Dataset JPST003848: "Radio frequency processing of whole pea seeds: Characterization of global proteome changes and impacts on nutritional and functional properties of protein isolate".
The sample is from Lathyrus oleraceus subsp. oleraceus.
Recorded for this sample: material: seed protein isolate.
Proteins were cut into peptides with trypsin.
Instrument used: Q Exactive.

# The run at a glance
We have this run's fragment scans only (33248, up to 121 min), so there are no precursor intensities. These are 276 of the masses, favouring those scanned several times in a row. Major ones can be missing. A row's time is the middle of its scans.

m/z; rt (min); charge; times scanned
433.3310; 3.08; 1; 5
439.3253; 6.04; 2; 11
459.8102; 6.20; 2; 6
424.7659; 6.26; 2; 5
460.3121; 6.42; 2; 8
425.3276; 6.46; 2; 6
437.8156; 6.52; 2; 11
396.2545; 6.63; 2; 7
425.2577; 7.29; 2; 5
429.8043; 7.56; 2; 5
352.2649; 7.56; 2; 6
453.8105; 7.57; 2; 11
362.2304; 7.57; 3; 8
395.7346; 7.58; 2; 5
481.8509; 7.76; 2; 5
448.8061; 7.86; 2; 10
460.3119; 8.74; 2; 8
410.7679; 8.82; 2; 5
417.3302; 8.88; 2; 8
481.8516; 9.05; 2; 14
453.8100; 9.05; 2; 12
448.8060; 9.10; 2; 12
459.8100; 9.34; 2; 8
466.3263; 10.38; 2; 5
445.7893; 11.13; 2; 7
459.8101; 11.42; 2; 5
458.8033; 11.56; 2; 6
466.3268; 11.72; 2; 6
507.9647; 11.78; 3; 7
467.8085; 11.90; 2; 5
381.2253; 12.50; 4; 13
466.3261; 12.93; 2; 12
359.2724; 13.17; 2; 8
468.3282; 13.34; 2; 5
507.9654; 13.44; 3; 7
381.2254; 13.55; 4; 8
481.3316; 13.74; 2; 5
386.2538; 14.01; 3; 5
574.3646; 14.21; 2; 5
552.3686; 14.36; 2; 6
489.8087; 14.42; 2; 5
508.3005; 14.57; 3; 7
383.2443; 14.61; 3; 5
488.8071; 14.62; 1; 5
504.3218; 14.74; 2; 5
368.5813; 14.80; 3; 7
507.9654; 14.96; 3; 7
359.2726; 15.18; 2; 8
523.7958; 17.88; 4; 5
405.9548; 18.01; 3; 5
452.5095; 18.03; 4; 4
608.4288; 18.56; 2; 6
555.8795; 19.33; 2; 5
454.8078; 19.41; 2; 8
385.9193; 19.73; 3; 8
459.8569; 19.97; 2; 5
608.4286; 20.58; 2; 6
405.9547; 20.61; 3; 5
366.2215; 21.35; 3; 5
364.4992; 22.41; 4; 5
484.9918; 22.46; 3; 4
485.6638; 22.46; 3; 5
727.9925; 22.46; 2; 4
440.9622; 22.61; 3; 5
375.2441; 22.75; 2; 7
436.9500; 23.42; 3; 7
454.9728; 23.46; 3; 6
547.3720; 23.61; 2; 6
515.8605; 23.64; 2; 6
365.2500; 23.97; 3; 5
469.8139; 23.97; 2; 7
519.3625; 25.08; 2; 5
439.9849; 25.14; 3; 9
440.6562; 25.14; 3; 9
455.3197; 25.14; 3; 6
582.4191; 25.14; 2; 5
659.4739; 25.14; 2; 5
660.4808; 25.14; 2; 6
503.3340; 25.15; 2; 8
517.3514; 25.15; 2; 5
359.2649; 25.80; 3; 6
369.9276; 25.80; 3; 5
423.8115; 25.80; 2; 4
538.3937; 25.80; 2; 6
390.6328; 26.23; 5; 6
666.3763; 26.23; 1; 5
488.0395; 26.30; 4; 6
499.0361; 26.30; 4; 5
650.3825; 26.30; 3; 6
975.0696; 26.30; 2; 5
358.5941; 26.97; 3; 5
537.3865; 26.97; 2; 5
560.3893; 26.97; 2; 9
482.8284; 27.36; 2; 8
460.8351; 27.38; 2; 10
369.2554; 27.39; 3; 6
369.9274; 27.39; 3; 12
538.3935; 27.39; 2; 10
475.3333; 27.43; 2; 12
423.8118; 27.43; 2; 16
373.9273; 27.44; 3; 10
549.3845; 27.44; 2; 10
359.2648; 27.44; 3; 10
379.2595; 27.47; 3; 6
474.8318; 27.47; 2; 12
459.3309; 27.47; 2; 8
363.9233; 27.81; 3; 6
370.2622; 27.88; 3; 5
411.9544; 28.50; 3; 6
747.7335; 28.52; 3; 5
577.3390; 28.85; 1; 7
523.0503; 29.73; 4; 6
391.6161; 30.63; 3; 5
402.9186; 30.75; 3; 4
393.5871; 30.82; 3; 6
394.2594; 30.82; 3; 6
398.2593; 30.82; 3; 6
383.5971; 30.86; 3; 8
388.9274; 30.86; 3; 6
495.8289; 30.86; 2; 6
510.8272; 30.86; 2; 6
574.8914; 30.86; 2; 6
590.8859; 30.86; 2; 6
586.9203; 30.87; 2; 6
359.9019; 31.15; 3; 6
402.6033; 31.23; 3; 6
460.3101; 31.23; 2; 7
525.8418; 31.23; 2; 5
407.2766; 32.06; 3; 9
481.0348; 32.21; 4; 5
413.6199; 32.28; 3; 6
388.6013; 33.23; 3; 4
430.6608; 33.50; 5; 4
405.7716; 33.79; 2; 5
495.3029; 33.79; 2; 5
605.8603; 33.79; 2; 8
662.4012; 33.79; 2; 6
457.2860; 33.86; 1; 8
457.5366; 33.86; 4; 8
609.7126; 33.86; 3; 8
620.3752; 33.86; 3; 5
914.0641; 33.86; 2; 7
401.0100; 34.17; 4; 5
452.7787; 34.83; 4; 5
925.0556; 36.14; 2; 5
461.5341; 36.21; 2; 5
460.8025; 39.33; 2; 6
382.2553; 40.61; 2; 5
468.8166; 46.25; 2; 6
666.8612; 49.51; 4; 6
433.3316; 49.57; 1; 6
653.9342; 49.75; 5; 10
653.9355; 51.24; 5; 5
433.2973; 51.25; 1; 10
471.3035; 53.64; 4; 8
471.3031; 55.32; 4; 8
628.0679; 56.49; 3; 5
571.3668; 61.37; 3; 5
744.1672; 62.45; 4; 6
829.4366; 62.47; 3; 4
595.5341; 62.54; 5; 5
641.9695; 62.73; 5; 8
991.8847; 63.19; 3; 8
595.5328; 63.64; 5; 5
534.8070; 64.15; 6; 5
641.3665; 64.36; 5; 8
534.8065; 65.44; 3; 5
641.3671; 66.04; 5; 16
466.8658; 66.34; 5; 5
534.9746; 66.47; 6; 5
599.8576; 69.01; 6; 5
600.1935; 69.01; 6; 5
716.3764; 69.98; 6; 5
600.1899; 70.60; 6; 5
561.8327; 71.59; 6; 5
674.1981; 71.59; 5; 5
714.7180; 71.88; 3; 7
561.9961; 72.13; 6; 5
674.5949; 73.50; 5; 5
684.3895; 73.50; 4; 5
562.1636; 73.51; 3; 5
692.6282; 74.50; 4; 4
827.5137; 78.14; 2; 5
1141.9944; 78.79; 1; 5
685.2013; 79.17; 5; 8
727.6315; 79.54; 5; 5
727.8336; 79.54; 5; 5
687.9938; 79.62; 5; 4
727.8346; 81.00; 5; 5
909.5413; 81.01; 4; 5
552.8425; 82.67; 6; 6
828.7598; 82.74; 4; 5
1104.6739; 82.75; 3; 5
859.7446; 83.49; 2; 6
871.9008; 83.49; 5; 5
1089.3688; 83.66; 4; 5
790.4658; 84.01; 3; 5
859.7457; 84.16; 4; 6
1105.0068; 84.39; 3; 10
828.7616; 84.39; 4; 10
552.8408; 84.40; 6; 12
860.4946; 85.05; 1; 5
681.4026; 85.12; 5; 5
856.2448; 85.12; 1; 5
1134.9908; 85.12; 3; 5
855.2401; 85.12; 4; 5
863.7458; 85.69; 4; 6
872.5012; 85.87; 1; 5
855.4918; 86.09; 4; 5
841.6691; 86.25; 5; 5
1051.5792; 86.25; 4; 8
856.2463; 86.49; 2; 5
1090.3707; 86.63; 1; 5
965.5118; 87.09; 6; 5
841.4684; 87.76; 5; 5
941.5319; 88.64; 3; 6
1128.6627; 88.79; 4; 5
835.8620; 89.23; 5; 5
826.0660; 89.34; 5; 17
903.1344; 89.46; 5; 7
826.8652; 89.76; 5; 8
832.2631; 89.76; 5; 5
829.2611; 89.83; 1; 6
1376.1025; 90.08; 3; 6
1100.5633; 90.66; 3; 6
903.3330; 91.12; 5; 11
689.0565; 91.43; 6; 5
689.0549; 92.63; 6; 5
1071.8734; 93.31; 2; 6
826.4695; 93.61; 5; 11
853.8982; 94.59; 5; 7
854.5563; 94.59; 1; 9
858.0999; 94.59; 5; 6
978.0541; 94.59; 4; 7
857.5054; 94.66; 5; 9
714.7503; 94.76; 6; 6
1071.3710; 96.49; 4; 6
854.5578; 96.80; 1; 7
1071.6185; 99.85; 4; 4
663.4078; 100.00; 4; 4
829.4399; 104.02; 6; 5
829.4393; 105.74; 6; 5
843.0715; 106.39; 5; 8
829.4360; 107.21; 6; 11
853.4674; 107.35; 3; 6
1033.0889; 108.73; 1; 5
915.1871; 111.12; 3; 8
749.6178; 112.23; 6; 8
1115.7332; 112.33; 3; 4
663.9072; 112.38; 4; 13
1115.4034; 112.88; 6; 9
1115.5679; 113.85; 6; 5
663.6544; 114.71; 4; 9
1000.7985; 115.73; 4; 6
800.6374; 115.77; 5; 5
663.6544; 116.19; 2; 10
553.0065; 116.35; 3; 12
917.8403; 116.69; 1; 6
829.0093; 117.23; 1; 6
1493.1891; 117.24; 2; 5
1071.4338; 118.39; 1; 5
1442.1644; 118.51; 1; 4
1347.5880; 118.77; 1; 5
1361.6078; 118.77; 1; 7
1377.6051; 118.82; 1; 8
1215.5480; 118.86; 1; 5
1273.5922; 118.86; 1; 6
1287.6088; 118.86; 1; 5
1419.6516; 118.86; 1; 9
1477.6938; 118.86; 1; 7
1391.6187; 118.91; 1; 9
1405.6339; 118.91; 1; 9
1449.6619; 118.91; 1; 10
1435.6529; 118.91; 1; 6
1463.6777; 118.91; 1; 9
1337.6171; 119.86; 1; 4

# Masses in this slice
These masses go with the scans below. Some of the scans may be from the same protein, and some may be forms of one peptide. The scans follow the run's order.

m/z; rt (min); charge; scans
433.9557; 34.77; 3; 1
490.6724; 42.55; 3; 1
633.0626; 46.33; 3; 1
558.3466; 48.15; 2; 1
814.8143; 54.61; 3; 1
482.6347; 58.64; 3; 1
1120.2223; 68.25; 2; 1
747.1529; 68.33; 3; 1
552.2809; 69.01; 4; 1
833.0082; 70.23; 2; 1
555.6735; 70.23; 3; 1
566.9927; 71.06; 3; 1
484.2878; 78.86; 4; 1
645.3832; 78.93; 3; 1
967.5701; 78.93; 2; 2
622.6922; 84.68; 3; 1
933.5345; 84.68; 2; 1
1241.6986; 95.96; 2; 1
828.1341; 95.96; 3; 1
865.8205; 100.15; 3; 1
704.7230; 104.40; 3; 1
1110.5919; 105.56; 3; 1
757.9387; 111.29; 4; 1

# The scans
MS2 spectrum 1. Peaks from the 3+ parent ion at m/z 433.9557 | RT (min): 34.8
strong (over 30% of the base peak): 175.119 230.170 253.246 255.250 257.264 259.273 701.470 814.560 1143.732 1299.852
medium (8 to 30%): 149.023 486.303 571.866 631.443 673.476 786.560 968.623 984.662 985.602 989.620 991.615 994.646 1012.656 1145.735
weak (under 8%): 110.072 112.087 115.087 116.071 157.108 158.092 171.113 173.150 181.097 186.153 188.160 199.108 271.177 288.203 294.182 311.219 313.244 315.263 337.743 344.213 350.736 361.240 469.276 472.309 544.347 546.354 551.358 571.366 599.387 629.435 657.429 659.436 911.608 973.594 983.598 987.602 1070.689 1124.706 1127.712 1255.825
Possible sequences:
1) (tmt)-NK(tmt)LPTIR: 0.99
Peaks accounted for: 1299.852 is precursor, 814.560 is b3, 701.470 is b2, 175.119 is y1, 230.170 is whole tag, 786.560 is a3, 1012.656 is b5, 984.662 is a5, 486.303 is y4, 673.476 is a2, 994.646 is b5-H2O, 158.092 is y1-NH3, 344.213 is b1, 599.387 is y5, 469.276 is y4-NH3, 911.608 is b4, 271.177 is y2-NH3, 288.203 is y2, 112.087 is Imm-R-NH3, 157.108 is y1-H2O

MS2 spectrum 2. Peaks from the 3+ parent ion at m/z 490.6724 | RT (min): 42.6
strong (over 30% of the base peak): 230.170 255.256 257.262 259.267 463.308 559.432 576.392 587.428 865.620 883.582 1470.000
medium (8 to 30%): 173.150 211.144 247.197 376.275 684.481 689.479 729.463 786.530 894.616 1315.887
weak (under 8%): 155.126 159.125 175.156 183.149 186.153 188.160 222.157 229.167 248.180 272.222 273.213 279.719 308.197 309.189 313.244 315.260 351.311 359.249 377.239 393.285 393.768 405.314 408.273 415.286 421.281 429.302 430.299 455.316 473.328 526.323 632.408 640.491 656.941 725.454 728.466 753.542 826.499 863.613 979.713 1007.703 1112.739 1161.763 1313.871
Possible sequences:
1) (tmt)-K(tmt)PPLISK(tmt): 0.99
Peaks accounted for: 230.170 is whole tag, 559.432 is a1, 883.582 is y6, 587.428 is b1, 463.308 is y2, 1470.000 is precursor, 576.392 is y3, 894.616 is b4, 786.530 is y5, 376.275 is y1, 684.481 is b2, 689.479 is y4, 308.197 is PPL internal, 421.281 is PPLI internal, 1007.703 is b5, 753.542 is a3, 979.713 is a5, 393.768 is y5^2, 359.249 is y1-NH3

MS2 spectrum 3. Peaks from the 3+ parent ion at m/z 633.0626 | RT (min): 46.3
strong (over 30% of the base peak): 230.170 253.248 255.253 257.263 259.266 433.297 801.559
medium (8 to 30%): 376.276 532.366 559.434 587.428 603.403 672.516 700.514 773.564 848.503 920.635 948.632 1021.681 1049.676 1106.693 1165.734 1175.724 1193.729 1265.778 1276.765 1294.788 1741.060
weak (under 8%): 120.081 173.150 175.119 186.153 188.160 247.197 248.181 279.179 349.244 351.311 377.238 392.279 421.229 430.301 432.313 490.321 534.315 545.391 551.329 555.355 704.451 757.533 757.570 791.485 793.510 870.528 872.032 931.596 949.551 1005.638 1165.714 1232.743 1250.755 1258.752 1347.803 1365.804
Possible sequences:
1) (tmt)-K(tmt)ITFTGSTAVGK(tmt): 0.99
Peaks accounted for: 230.170 is whole tag, 433.297 is y2, 801.559 is b3, 1193.729 is b7, 1106.693 is b6, 532.366 is y3, 587.428 is b1, 920.635 is a4, 948.632 is b4, 1294.788 is b8, 1276.765 is b8-H2O, 672.516 is a2, 700.514 is b2, 1165.734 is a7, 1049.676 is b5, 603.403 is y4, 559.434 is a1, 848.503 is y7, 1175.724 is b7-H2O, 376.276 is y1, 1021.681 is a5, 773.564 is a3, 704.451 is y5, 931.596 is b4-NH3, 1365.804 is b9, 949.551 is y8, 791.485 is y6, 1347.803 is b9-H2O, 392.279 is b3-H2O^2, 120.081 is Imm-F

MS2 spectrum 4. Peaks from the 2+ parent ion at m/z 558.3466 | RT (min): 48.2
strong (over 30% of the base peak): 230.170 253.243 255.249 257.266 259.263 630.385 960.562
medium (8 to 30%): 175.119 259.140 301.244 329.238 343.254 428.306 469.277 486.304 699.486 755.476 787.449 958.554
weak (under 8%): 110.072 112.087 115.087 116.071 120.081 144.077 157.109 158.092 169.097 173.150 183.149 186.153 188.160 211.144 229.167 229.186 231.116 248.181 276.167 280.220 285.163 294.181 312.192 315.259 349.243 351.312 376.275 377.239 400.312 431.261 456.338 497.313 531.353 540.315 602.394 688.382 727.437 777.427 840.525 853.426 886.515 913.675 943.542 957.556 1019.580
Possible sequences:
1) (tmt)-VVMAPLTR: 0.99
Peaks accounted for: 230.170 is whole tag, 630.385 is b4, 175.119 is y1, 329.238 is b1, 428.306 is b2, 787.449 is y7, 301.244 is a1, 469.277 is y4-NH3, 486.304 is y4, 259.140 is y2-NH3, 688.382 is y6, 158.092 is y1-NH3, 540.315 is y5-NH3, 312.192 is PLT internal, 112.087 is Imm-R-NH3, 400.312 is a2, 276.167 is y2, 602.394 is a4, 840.525 is b6, 531.353 is a3, 157.109 is y1-H2O, 727.437 is b5, 294.181 is PLT-H2O internal

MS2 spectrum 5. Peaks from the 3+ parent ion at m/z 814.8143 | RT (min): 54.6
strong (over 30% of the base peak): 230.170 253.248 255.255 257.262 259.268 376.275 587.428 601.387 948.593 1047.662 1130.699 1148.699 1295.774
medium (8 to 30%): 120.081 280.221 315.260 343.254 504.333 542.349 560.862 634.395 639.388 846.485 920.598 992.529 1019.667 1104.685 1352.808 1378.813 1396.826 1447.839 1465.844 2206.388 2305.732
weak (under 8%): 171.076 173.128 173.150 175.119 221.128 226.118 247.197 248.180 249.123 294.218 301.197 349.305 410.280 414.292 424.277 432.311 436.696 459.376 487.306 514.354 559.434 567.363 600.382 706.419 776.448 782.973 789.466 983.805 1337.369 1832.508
Possible sequences:
1) (tmt)-K(tmt)PYTVTFTSLGSTPQK(tmt): 0.99
Peaks accounted for: 601.387 is y3, 1148.699 is b6, 230.170 is whole tag, 948.593 is b4, 376.275 is y1, 1047.662 is b5, 1130.699 is b6-H2O, 587.428 is b1, 1295.774 is b7, 1019.667 is a5, 1378.813 is b8-H2O, 846.485 is y6, 1396.826 is b8, 920.598 is a4, 1465.844 is b9-H2O, 504.333 is y2, 120.081 is Imm-F, 639.388 is b7-H2O^2, 301.197 is y3^2, 424.277 is b3^2, 559.434 is a1, 221.128 is TF-CO internal, 789.466 is y5, 249.123 is TF internal, 226.118 is PQ internal, 294.218 is b1^2, 487.306 is y2-NH3

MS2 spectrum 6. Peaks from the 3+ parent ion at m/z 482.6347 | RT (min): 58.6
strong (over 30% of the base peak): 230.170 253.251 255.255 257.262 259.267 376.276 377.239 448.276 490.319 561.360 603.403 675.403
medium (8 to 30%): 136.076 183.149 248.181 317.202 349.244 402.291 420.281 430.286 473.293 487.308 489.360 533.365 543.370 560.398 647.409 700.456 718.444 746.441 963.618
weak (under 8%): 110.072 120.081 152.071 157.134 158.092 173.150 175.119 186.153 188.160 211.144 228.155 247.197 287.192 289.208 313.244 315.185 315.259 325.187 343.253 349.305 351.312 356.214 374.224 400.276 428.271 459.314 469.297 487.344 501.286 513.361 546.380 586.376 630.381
Possible sequences:
1) (tmt)-FALNAPLNK(tmt): 0.99
Peaks accounted for: 230.170 is whole tag, 675.403 is b4, 448.276 is b2, 490.319 is y2, 561.360 is b3, 376.276 is y1, 603.403 is y3, 377.239 is b1, 183.149 is PL-CO internal, 700.456 is y4, 647.409 is a4, 746.441 is b5, 420.281 is a2, 533.365 is a3, 473.293 is y2-NH3, 718.444 is a5, 349.244 is a1, 211.144 is PL internal, 586.376 is y3-NH3, 120.081 is Imm-F, 325.187 is PLN internal

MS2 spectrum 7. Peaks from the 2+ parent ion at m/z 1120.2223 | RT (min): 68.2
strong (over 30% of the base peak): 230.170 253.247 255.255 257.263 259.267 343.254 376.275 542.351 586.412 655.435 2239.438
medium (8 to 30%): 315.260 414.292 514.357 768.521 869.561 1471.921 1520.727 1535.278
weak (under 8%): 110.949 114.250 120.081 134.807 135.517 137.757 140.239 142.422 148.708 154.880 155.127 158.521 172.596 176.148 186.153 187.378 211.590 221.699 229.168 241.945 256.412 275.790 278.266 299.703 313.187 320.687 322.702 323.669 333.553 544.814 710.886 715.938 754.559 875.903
Possible sequences:
1) (tmt)-LAQLITLEQGK(tmt)PLK(tmt): 0.99
Peaks accounted for: 230.170 is whole tag, 542.351 is b3, 586.412 is y3, 2239.438 is precursor, 655.435 is b4, 376.275 is y1, 343.254 is b1, 414.292 is b2, 768.521 is b5, 315.260 is a1, 514.357 is a3, 869.561 is b6, 1471.921 is y9, 313.187 is AQL internal

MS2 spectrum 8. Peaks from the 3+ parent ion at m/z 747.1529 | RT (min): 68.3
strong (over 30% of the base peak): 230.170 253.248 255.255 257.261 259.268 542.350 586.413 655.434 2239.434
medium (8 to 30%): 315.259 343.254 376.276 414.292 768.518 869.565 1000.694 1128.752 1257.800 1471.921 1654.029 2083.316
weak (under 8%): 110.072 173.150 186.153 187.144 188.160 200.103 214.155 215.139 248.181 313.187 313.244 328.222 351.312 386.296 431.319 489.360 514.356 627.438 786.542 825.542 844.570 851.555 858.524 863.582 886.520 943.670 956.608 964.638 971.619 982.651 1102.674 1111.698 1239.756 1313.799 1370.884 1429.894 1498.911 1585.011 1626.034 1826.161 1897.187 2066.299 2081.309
Same neutral mass as scan 7, at another charge and at about the same time. The peaks in common include that scan's b2, b3, b4, b5, b6, y1, y3 and y9.
Possible sequences:
1) (tmt)-LAQLITLEQGK(tmt)PLK(tmt): 0.99
Peaks accounted for: 230.170 is whole tag, 586.413 is y3, 542.350 is b3, 2239.434 is precursor, 655.434 is b4, 343.254 is b1, 376.276 is y1, 315.259 is a1, 414.292 is b2, 768.518 is b5, 869.565 is b6, 1471.921 is y9, 1000.694 is y5, 1654.029 is b11, 1128.752 is y6, 1257.800 is y7, 851.555 is b6-H2O, 1111.698 is b8, 514.356 is a3, 627.438 is a4, 313.187 is AQL internal, 1626.034 is a11, 489.360 is y2, 943.670 is y4, 1585.011 is y10, 1897.187 is y13, 386.296 is a2, 1370.884 is y8, 982.651 is b7, 1239.756 is b9, 964.638 is b7-H2O, 1826.161 is y12, 328.222 is LIT internal

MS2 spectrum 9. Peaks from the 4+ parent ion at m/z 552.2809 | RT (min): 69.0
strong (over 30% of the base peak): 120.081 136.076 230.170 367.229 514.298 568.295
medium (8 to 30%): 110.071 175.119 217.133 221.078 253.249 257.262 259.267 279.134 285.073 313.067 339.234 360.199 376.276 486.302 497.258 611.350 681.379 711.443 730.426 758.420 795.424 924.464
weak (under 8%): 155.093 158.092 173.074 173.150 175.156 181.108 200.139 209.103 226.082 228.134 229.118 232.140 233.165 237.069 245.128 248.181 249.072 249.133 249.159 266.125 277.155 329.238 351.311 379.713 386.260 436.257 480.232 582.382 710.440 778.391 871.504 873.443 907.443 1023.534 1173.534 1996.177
Possible sequences:
1) [+229.1629]-HFPFIYC[+45.9877]VENLAHQGR: 0.90
Peaks accounted for: 514.298 is b2, 367.229 is b1, 136.076 is Imm-Y, 230.170 is whole tag, 120.081 is Imm-F, 568.295 is y5, 730.426 is a4, 795.424 is y7, 217.133 is FP-CO internal, 110.071 is Imm-H, 758.420 is b4, 360.199 is y3, 497.258 is y4, 924.464 is y8, 221.078 is C[+45.9877]V-CO internal, 486.302 is a2, 313.067 is YC[+45.9877] internal, 339.234 is a1, 285.073 is YC[+45.9877]-CO internal, 611.350 is b3, 681.379 is y6, 175.119 is y1, 245.128 is FP internal, 1023.534 is y9, 232.140 is y2, 907.443 is y8-NH3, 249.159 is IY-CO internal, 379.713 is b4^2, 871.504 is b5, 266.125 is HQ internal, 249.072 is C[+45.9877]V internal, 277.155 is IY internal, 249.133 is y4^2, 209.103 is AH internal, 229.118 is VE internal, 158.092 is y1-NH3, 778.391 is y7-NH3, 228.134 is NL internal, 480.232 is y4-NH3, 200.139 is NL-CO internal, 436.257 is b5^2, 181.108 is AH-CO internal

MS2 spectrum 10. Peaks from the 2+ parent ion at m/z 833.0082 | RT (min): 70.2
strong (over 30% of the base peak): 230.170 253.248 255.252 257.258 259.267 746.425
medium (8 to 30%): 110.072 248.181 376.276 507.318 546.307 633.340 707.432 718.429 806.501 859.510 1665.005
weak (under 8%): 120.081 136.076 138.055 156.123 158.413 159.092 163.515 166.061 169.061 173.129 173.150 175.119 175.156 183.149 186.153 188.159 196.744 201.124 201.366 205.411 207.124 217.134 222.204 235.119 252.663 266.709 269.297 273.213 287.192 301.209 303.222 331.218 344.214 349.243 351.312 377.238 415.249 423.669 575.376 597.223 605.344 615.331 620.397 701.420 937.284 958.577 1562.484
Possible sequences:
1) (tmt)-TTNSLLVSLMK(tmt): 0.99
Peaks accounted for: 230.170 is whole tag, 746.425 is b5, 1665.005 is precursor, 633.340 is b4, 707.432 is y4, 859.510 is b6, 376.276 is y1, 507.318 is y2, 806.501 is y5, 546.307 is b3, 718.429 is a5, 331.218 is b1, 303.222 is a1, 615.331 is b4-H2O, 958.577 is b7, 620.397 is y3, 605.344 is a4

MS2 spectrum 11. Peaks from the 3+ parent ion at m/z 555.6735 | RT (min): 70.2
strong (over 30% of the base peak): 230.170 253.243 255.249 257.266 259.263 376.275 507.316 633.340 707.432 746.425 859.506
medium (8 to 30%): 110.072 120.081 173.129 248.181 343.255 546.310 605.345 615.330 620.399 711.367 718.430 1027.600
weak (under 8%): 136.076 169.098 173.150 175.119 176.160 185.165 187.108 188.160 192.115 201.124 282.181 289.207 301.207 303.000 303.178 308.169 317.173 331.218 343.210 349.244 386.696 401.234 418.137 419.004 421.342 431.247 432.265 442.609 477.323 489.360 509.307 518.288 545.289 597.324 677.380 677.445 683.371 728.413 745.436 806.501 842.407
Same neutral mass as scan 10, in a different charge state and at about the same time. Shared peaks include that scan's b4, b5, b6, y1, y2, y3, y4 and y5.
Possible sequences:
1) (tmt)-TTNSLLVSLMK(tmt): 0.99
Peaks accounted for: 633.340 is b4, 746.425 is b5, 507.316 is y2, 376.275 is y1, 230.170 is whole tag, 707.432 is y4, 859.506 is b6, 615.330 is b4-H2O, 718.430 is a5, 546.310 is b3, 605.345 is a4, 620.399 is y3, 173.129 is SL-CO internal, 1027.600 is b8-H2O, 806.501 is y5, 331.218 is b1, 728.413 is b5-H2O, 432.265 is b2, 201.124 is SL internal, 169.098 is VS-H2O internal, 187.108 is VS internal

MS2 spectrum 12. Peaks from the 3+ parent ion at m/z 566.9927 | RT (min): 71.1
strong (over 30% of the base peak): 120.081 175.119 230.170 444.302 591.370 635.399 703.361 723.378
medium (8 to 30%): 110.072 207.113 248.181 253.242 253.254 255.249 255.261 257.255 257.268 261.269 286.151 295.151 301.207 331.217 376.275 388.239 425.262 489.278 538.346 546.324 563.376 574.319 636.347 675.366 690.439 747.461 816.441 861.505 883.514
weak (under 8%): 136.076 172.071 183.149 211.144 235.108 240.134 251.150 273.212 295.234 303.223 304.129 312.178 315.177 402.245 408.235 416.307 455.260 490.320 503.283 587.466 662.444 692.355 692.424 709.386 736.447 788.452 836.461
Possible sequences:
1) (tmt)-ASWEIFTPLLHR: 0.99
Peaks accounted for: 703.361 is b4, 120.081 is Imm-F, 635.399 is y5, 230.170 is whole tag, 175.119 is y1, 675.366 is a4, 388.239 is b2, 574.319 is b3, 110.072 is Imm-H, 816.441 is b5, 883.514 is y7, 546.324 is a3, 425.262 is y3, 538.346 is y4, 301.207 is b1, 295.151 is y2-NH3, 736.447 is y6, 788.452 is a5, 183.149 is PL-CO internal, 312.178 is y2, 211.144 is PL internal, 408.235 is y3-NH3, 273.212 is a1, 251.150 is LH internal

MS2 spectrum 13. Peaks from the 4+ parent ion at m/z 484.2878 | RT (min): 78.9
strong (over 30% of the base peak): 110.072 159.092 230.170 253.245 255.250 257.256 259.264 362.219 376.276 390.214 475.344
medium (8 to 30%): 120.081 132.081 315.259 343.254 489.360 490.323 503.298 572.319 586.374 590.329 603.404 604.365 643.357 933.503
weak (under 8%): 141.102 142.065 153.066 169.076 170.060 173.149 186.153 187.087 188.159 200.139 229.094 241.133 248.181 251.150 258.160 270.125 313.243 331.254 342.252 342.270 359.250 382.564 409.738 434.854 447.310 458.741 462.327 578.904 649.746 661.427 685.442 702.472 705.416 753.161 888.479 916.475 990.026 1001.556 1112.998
Possible sequences:
1) (tmt)-IFNTNNLWVNLK(tmt): 0.99
Peaks accounted for: 376.276 is y1, 159.092 is Imm-W, 230.170 is whole tag, 343.254 is b1, 490.323 is b2, 604.365 is b3, 120.081 is Imm-F, 586.374 is y3-NH3, 603.404 is y3, 489.360 is y2, 315.259 is a1, 933.503 is b6, 705.416 is b4, 916.475 is b6-NH3, 462.327 is a2, 685.442 is y4-NH3, 359.250 is y1-NH3, 702.472 is y4

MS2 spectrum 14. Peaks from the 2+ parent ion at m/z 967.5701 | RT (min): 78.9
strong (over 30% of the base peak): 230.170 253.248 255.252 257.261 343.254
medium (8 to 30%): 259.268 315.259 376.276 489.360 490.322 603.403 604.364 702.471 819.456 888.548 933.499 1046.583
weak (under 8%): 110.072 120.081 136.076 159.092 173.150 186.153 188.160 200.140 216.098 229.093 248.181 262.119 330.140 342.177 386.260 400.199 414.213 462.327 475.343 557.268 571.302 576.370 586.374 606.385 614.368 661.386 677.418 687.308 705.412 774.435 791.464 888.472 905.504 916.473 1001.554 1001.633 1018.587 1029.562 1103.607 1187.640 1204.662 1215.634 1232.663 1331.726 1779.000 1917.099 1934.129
Same neutral mass as scan 13, at another charge and at about the same time. Shared peaks include scan 13's b2, b3, b4, b6, y1, y2, y3 and y4.
Possible sequences:
1) (tmt)-IFNTNNLWVNLK(tmt): 0.99
Peaks accounted for: 230.170 is whole tag, 343.254 is b1, 933.499 is b6, 315.259 is a1, 376.276 is y1, 603.403 is y3, 1046.583 is b7, 702.471 is y4, 819.456 is b5, 490.322 is b2, 604.364 is b3, 489.360 is y2, 888.548 is y5, 159.092 is Imm-W, 1018.587 is a7, 905.504 is a6, 916.473 is b6-NH3, 705.412 is b4, 677.418 is a4, 1232.663 is b8, 462.327 is a2, 576.370 is a3, 1934.129 is precursor, 120.081 is Imm-F, 330.140 is NTN internal, 1204.662 is a8, 1215.634 is b8-NH3, 791.464 is a5, 1331.726 is b9, 1029.562 is b7-NH3, 342.177 is NNL internal, 586.374 is y3-NH3, 1001.633 is y6, 414.213 is NLW internal, 400.199 is WVN internal

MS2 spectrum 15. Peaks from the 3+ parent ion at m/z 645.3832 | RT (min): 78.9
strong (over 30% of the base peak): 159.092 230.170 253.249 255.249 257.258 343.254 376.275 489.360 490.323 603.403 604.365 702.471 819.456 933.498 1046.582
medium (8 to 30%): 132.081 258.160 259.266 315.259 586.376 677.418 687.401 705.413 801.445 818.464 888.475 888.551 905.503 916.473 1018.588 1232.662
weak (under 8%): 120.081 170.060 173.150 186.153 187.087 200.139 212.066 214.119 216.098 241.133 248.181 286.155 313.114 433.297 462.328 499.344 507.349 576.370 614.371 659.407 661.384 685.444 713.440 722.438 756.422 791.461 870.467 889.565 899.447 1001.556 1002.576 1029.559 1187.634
The same neutral mass as scan 14, in a different charge state and at about the same time. Shared peaks include scan 14's b6, b7, b8, y1, y2, y3, y4 and y5.
Possible sequences:
1) (tmt)-IFNTNNLWVNLK(tmt): 0.99
Peaks accounted for: 933.498 is b6, 159.092 is Imm-W, 603.403 is y3, 230.170 is whole tag, 376.275 is y1, 702.471 is y4, 604.365 is b3, 819.456 is b5, 343.254 is b1, 490.323 is b2, 1046.582 is b7, 489.360 is y2, 705.413 is b4, 916.473 is b6-NH3, 905.503 is a6, 315.259 is a1, 687.401 is b4-H2O, 1018.588 is a7, 586.376 is y3-NH3, 888.551 is y5, 801.445 is b5-H2O, 1232.662 is b8, 258.160 is WV-CO internal, 677.418 is a4, 1029.559 is b7-NH3, 120.081 is Imm-F, 791.461 is a5, 576.370 is a3, 685.444 is y4-NH3, 462.328 is a2, 214.119 is VN internal, 216.098 is NT internal, 286.155 is WV internal

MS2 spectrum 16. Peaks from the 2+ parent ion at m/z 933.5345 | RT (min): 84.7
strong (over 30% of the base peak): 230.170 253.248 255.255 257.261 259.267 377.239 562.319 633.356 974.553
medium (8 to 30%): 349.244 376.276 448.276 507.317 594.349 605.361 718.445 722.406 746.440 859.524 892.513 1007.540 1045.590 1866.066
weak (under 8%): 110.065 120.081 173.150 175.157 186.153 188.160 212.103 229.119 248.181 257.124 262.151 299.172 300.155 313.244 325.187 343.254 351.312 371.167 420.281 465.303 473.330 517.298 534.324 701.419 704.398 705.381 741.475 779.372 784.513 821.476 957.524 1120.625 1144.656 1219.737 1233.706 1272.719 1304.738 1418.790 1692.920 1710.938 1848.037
Possible sequences:
1) (tmt)-FANALLDAVQSMK(tmt): 0.99
Peaks accounted for: 230.170 is whole tag, 633.356 is b4, 562.319 is b3, 974.553 is b7, 377.239 is b1, 746.440 is b5, 376.276 is y1, 594.349 is y3, 448.276 is b2, 1045.590 is b8, 605.361 is a4, 892.513 is y6, 349.244 is a1, 722.406 is y4, 1866.066 is precursor, 507.317 is y2, 1007.540 is y7, 718.445 is a5, 859.524 is b6, 1120.625 is y8, 821.476 is y5, 1144.656 is b9, 534.324 is a3, 705.381 is y4-NH3, 420.281 is a2, 120.081 is Imm-F, 257.124 is ANA internal, 957.524 is b7-NH3, 704.398 is y4-H2O, 1233.706 is y9, 299.172 is NAL internal, 229.119 is LD internal, 1304.738 is y10, 1418.790 is y11, 300.155 is LDA internal, 1272.719 is b10

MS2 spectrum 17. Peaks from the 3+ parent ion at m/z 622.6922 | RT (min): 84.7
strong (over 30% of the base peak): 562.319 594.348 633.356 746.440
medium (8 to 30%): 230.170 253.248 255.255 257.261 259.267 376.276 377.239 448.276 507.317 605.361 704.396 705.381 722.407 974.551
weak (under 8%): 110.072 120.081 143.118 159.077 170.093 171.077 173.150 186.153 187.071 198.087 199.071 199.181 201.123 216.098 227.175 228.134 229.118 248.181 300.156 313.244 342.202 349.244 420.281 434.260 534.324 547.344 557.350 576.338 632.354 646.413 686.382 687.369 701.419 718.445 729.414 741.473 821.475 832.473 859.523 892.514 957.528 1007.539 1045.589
Same neutral mass as scan 16, in a different charge state and at about the same time. Recurring here: that scan's b8, y1, y2, y3, y4, y5, y6 and y7.
Possible sequences:
1) (tmt)-FANALLDAVQSMK(tmt): 0.99
Peaks accounted for: 633.356 is b4, 746.440 is b5, 562.319 is b3, 594.348 is y3, 376.276 is y1, 974.551 is b7, 230.170 is whole tag, 507.317 is y2, 722.407 is y4, 605.361 is a4, 705.381 is y4-NH3, 704.396 is y4-H2O, 448.276 is b2, 377.239 is b1, 229.118 is LD internal, 1045.589 is b8, 718.445 is a5, 859.523 is b6, 821.475 is y5, 534.324 is a3, 349.244 is a1, 729.414 is b5-NH3, 342.202 is LLD internal, 300.156 is LDA internal, 198.087 is QS-H2O internal, 420.281 is a2, 187.071 is DA internal, 957.528 is b7-NH3, 228.134 is VQ internal, 576.338 is y3-H2O, 227.175 is LL internal, 159.077 is DA-CO internal, 199.181 is LL-CO internal, 201.123 is LD-CO internal, 120.081 is Imm-F, 1007.539 is y7, 216.098 is QS internal, 892.514 is y6

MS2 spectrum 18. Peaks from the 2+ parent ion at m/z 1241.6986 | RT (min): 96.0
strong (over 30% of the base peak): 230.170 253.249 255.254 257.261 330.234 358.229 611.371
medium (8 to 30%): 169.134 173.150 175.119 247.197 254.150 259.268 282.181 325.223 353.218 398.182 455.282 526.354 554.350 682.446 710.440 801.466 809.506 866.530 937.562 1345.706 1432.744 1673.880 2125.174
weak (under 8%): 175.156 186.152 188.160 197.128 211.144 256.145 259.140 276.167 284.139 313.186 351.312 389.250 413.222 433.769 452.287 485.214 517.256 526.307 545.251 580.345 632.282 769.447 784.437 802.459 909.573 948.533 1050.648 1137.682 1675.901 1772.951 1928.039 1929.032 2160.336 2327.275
Possible sequences:
1) (tmt)-QPVGVVGAISPWNFPLAMITR: 0.99
Peaks accounted for: 358.229 is b1, 230.170 is whole tag, 330.234 is a1, 611.371 is b4, 710.440 is b5, 2125.174 is y20, 254.150 is PVG internal, 1432.744 is y12, 455.282 is b2, 526.354 is a3, 169.134 is PV-CO internal, 554.350 is b3, 282.181 is PLA internal, 866.530 is b7, 801.466 is y7, 353.218 is PVGV internal, 1673.880 is y15, 809.506 is b6, 1345.706 is y11, 175.119 is y1, 398.182 is PWN internal, 937.562 is b8, 682.446 is a5, 197.128 is PV internal, 211.144 is PL internal, 413.222 is PLAM internal, 1772.951 is y16, 284.139 is PW internal, 545.251 is PWNF internal, 948.533 is y8, 1929.032 is y18, 1137.682 is b10, 256.145 is PW-CO internal, 784.437 is y7-NH3, 259.140 is y2-NH3, 452.287 is PVGVV internal, 1050.648 is b9, 389.250 is y3, 276.167 is y2, 485.214 is SPWN internal, 909.573 is a8, 313.186 is GVVG internal, 526.307 is PLAMI internal

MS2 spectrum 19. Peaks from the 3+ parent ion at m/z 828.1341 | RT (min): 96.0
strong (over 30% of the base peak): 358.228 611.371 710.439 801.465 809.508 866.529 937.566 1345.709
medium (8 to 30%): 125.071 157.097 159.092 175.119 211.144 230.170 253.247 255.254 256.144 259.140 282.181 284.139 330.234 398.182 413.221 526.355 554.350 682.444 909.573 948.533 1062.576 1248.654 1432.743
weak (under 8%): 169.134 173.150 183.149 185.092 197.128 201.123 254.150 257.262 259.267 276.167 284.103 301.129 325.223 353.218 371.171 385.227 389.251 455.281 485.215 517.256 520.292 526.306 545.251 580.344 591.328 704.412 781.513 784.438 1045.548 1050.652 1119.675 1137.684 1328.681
Same neutral mass as scan 18, at another charge and at about the same time. The peaks in common include scan 18's b10, y1, y2, y3, y7, y8, y11 and y12.
Possible sequences:
1) (tmt)-QPVGVVGAISPWNFPLAMITR: 0.99
Peaks accounted for: 710.439 is b5, 611.371 is b4, 801.465 is y7, 866.529 is b7, 358.228 is b1, 937.566 is b8, 1345.709 is y11, 809.508 is b6, 1062.576 is y9, 948.533 is y8, 554.350 is b3, 682.444 is a5, 282.181 is PLA internal, 284.139 is PW internal, 398.182 is PWN internal, 256.144 is PW-CO internal, 159.092 is Imm-W, 230.170 is whole tag, 330.234 is a1, 1432.743 is y12, 909.573 is a8, 526.355 is a3, 175.119 is y1, 413.221 is PLAM internal, 157.097 is VG internal, 1248.654 is y10, 259.140 is y2-NH3, 211.144 is PL internal, 183.149 is PL-CO internal, 1050.652 is b9, 591.328 is y5, 520.292 is y4, 704.412 is y6, 301.129 is WN internal, 201.123 is IS internal, 353.218 is PVGV internal, 389.251 is y3, 545.251 is PWNF internal, 254.150 is PVG internal, 784.438 is y7-NH3, 276.167 is y2, 1137.684 is b10, 1045.548 is y9-NH3, 455.281 is b2, 185.092 is SP internal, 1119.675 is b10-H2O, 371.171 is SPW internal, 526.306 is PLAMI internal, 781.513 is a6, 197.128 is PV internal, 485.215 is SPWN internal, 1328.681 is y11-NH3, 169.134 is PV-CO internal

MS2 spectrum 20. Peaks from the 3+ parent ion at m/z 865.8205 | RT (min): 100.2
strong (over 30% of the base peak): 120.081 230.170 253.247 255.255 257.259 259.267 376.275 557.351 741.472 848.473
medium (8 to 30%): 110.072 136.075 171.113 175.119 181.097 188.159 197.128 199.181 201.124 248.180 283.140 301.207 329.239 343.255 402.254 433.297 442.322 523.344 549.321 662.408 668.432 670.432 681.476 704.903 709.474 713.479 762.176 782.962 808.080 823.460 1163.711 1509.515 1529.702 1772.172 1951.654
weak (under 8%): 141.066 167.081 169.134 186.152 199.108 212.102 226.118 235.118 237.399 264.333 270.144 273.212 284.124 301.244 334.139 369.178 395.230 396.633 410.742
Possible sequences: unidentified

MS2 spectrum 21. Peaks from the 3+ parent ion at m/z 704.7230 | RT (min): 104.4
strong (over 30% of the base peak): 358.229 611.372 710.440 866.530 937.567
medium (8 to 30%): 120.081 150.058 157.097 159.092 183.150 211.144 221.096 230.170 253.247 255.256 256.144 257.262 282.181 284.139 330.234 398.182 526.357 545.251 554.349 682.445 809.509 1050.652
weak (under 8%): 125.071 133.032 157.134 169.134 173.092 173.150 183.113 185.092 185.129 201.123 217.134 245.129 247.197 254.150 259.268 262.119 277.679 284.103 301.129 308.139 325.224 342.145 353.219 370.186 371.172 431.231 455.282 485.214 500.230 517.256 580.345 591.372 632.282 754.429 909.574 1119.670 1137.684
Relative to scan 19, this peptide measures about 370.23 Da lighter. Recurring here: that scan's b3, b4, b5, b6, b7, b8, b9 and b10. Shifted by that mass: scan 19's y4 to 150.058 (y1 here), y5 to 221.096 (y2 here), y7 to 431.231 (y4 here).
Possible sequences:
1) (tmt)-QPVGVVGAISPWNFPLAM: 0.99
Peaks accounted for: 710.440 is b5, 611.372 is b4, 358.229 is b1, 866.530 is b7, 937.567 is b8, 398.182 is PWN internal, 809.509 is b6, 150.058 is y1, 682.445 is a5, 183.150 is PL-CO internal, 284.139 is PW internal, 211.144 is PL internal, 230.170 is whole tag, 526.357 is a3, 120.081 is Imm-F, 554.349 is b3, 256.144 is PW-CO internal, 330.234 is a1, 159.092 is Imm-W, 221.096 is y2, 545.251 is PWNF internal, 1050.652 is b9, 282.181 is PLA internal, 157.097 is VG internal, 909.574 is a8, 485.214 is SPWN internal, 1137.684 is b10, 431.231 is y4, 301.129 is WN internal, 185.092 is SP internal, 201.123 is IS internal, 455.282 is b2, 254.150 is PVG internal, 262.119 is NF internal, 353.219 is PVGV internal, 371.172 is SPW internal, 185.129 is AI internal, 245.129 is FP internal, 217.134 is FP-CO internal, 1119.670 is b10-H2O, 183.113 is IS-H2O internal, 157.134 is AI-CO internal

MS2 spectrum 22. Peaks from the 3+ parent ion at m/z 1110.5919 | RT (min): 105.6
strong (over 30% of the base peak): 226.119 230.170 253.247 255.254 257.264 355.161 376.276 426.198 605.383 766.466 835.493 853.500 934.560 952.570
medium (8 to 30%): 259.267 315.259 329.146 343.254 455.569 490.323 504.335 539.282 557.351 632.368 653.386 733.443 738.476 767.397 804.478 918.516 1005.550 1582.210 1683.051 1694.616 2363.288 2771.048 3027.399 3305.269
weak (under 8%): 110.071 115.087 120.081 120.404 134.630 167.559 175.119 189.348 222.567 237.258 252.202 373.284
Possible sequences:
1) [+229.1629]-IFYLSVPQEALLDVSSC[+45.9877]LASNAQTQK[+229.1629]: 0.90
Peaks accounted for: 952.570 is b6, 934.560 is b6-H2O, 853.500 is b5, 230.170 is whole tag, 835.493 is b5-H2O, 355.161 is PQE internal, 226.119 is PQ internal, 426.198 is PQEA internal, 376.276 is y1, 766.466 is b4, 605.383 is y3, 490.323 is b2, 653.386 is b3, 343.254 is b1, 804.478 is y5, 504.335 is y2, 1005.550 is y7, 539.282 is PQEAL internal, 315.259 is a1, 733.443 is y4, 918.516 is y6, 738.476 is a4, 329.146 is QEA internal, 120.081 is Imm-F

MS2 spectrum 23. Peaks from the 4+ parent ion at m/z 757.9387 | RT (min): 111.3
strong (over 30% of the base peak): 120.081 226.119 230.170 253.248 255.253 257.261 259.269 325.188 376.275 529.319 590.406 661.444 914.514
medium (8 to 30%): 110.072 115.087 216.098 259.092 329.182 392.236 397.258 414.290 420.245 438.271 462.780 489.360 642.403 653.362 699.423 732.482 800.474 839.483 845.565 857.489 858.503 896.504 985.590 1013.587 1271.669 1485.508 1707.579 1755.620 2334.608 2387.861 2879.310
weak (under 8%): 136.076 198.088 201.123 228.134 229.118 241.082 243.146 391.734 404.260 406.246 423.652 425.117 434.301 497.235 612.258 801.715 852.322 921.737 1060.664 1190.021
Possible sequences:
1) (tmt)-LADIGTGGVEEFLPQVISQIAATIK(tmt): 0.99
Peaks accounted for: 914.514 is b8, 226.119 is PQ internal, 376.275 is y1, 529.319 is b3, 325.188 is PQV internal, 120.081 is Imm-F, 230.170 is whole tag, 590.406 is y3, 661.444 is y4, 489.360 is y2, 642.403 is b4, 732.482 is y5, 699.423 is b5, 1271.669 is b11, 259.092 is EE internal, 438.271 is LPQV internal, 896.504 is b8-H2O, 845.565 is y6, 1013.587 is b9, 985.590 is a9, 216.098 is SQ internal, 800.474 is b6, 857.489 is b7, 653.362 is PQVISQ internal, 839.483 is b7-H2O, 414.290 is b2, 329.182 is ISQ internal, 241.082 is EE-H2O internal, 1060.664 is y8, 201.123 is IS internal, 198.088 is SQ-H2O internal, 229.118 is DI internal, 228.134 is QV internal

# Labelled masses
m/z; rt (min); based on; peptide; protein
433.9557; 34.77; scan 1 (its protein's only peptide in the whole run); (tmt)-NK(tmt)LPTIR; V-type proton ATPase subunit E1 (A0A9D5B8X4) (rests on one peptide)
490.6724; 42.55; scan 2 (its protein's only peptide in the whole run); (tmt)-K(tmt)PPLISK(tmt); Uncharacterized protein (A0A9D5API2) (rests on one peptide)
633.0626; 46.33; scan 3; (tmt)-K(tmt)ITFTGSTAVGK(tmt); Succinate-semialdehyde dehydrogenase (A0A9D4YJN2)
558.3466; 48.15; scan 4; (tmt)-VVMAPLTR; PsOPR4
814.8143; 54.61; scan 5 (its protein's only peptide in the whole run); (tmt)-K(tmt)PYTVTFTSLGSTPQK(tmt); Subtilisin-like protease SBT1.7 (A0A9D4XD04) (rests on one peptide)
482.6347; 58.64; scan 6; (tmt)-FALNAPLNK(tmt); PsOPR4
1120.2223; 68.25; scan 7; (tmt)-LAQLITLEQGK(tmt)PLK(tmt); Succinate-semialdehyde dehydrogenase (A0A9D4YJN2)
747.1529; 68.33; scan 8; (tmt)-LAQLITLEQGK(tmt)PLK(tmt); Succinate-semialdehyde dehydrogenase (A0A9D4YJN2)
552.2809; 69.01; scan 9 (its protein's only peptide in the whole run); [+229.1629]-HFPFIYC[+45.9877]VENLAHQGR; Gamma-interferon-inducible lysosomal thiol reductase (A0A9D4WV69) (rests on one peptide)
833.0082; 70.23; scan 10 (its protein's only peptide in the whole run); (tmt)-TTNSLLVSLMK(tmt); Uncharacterized protein (A0A9D4Y569) (rests on one peptide)
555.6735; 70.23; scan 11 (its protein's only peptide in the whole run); (tmt)-TTNSLLVSLMK(tmt); Uncharacterized protein (A0A9D4Y569) (rests on one peptide)
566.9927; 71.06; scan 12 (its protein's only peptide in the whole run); (tmt)-ASWEIFTPLLHR; Glucose-6-phosphate 1-dehydrogenase (A0A9D5BGY4) (rests on one peptide)
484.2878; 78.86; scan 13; (tmt)-IFNTNNLWVNLK(tmt); UTP--glucose-1-phosphate uridylyltransferase (A0A9D4Y9Y0)
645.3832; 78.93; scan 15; (tmt)-IFNTNNLWVNLK(tmt); UTP--glucose-1-phosphate uridylyltransferase (A0A9D4Y9Y0)
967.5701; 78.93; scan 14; (tmt)-IFNTNNLWVNLK(tmt); UTP--glucose-1-phosphate uridylyltransferase (A0A9D4Y9Y0)
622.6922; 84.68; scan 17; (tmt)-FANALLDAVQSMK(tmt); Succinate-semialdehyde dehydrogenase (A0A9D4YJN2)
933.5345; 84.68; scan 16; (tmt)-FANALLDAVQSMK(tmt); Succinate-semialdehyde dehydrogenase (A0A9D4YJN2)
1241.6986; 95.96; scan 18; (tmt)-QPVGVVGAISPWNFPLAMITR; Succinate-semialdehyde dehydrogenase (A0A9D4YJN2)
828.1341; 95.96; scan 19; (tmt)-QPVGVVGAISPWNFPLAMITR; Succinate-semialdehyde dehydrogenase (A0A9D4YJN2)
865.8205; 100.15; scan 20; not assigned; -
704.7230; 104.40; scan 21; (tmt)-QPVGVVGAISPWNFPLAM; Succinate-semialdehyde dehydrogenase (A0A9D4YJN2)
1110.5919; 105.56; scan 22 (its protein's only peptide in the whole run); [+229.1629]-IFYLSVPQEALLDVSSC[+45.9877]LASNAQTQK[+229.1629]; Glucose-6-phosphate 1-dehydrogenase (A0A9D5AZA6) (rests on one peptide)
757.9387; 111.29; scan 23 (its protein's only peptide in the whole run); (tmt)-LADIGTGGVEEFLPQVISQIAATIK(tmt); Uncharacterized protein (A0A9D5AVW8) (rests on one peptide)

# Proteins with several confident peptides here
- Scans 3, 7, 8, 16, 17, 18, 19 and 21: 5 peptides of Succinate-semialdehyde dehydrogenase (KIW84_010327, A0A9D4YJN2). These scans cover residues 179-192, 234-254, 317-328 and 394-406 of its 575 residues.
- Scans 4 and 6: 2 peptides of 12-oxophytodienoate reductase 11 (PsOPR4, Q76FR8). These scans cover residues 26-33 and 332-340 of its 362 residues.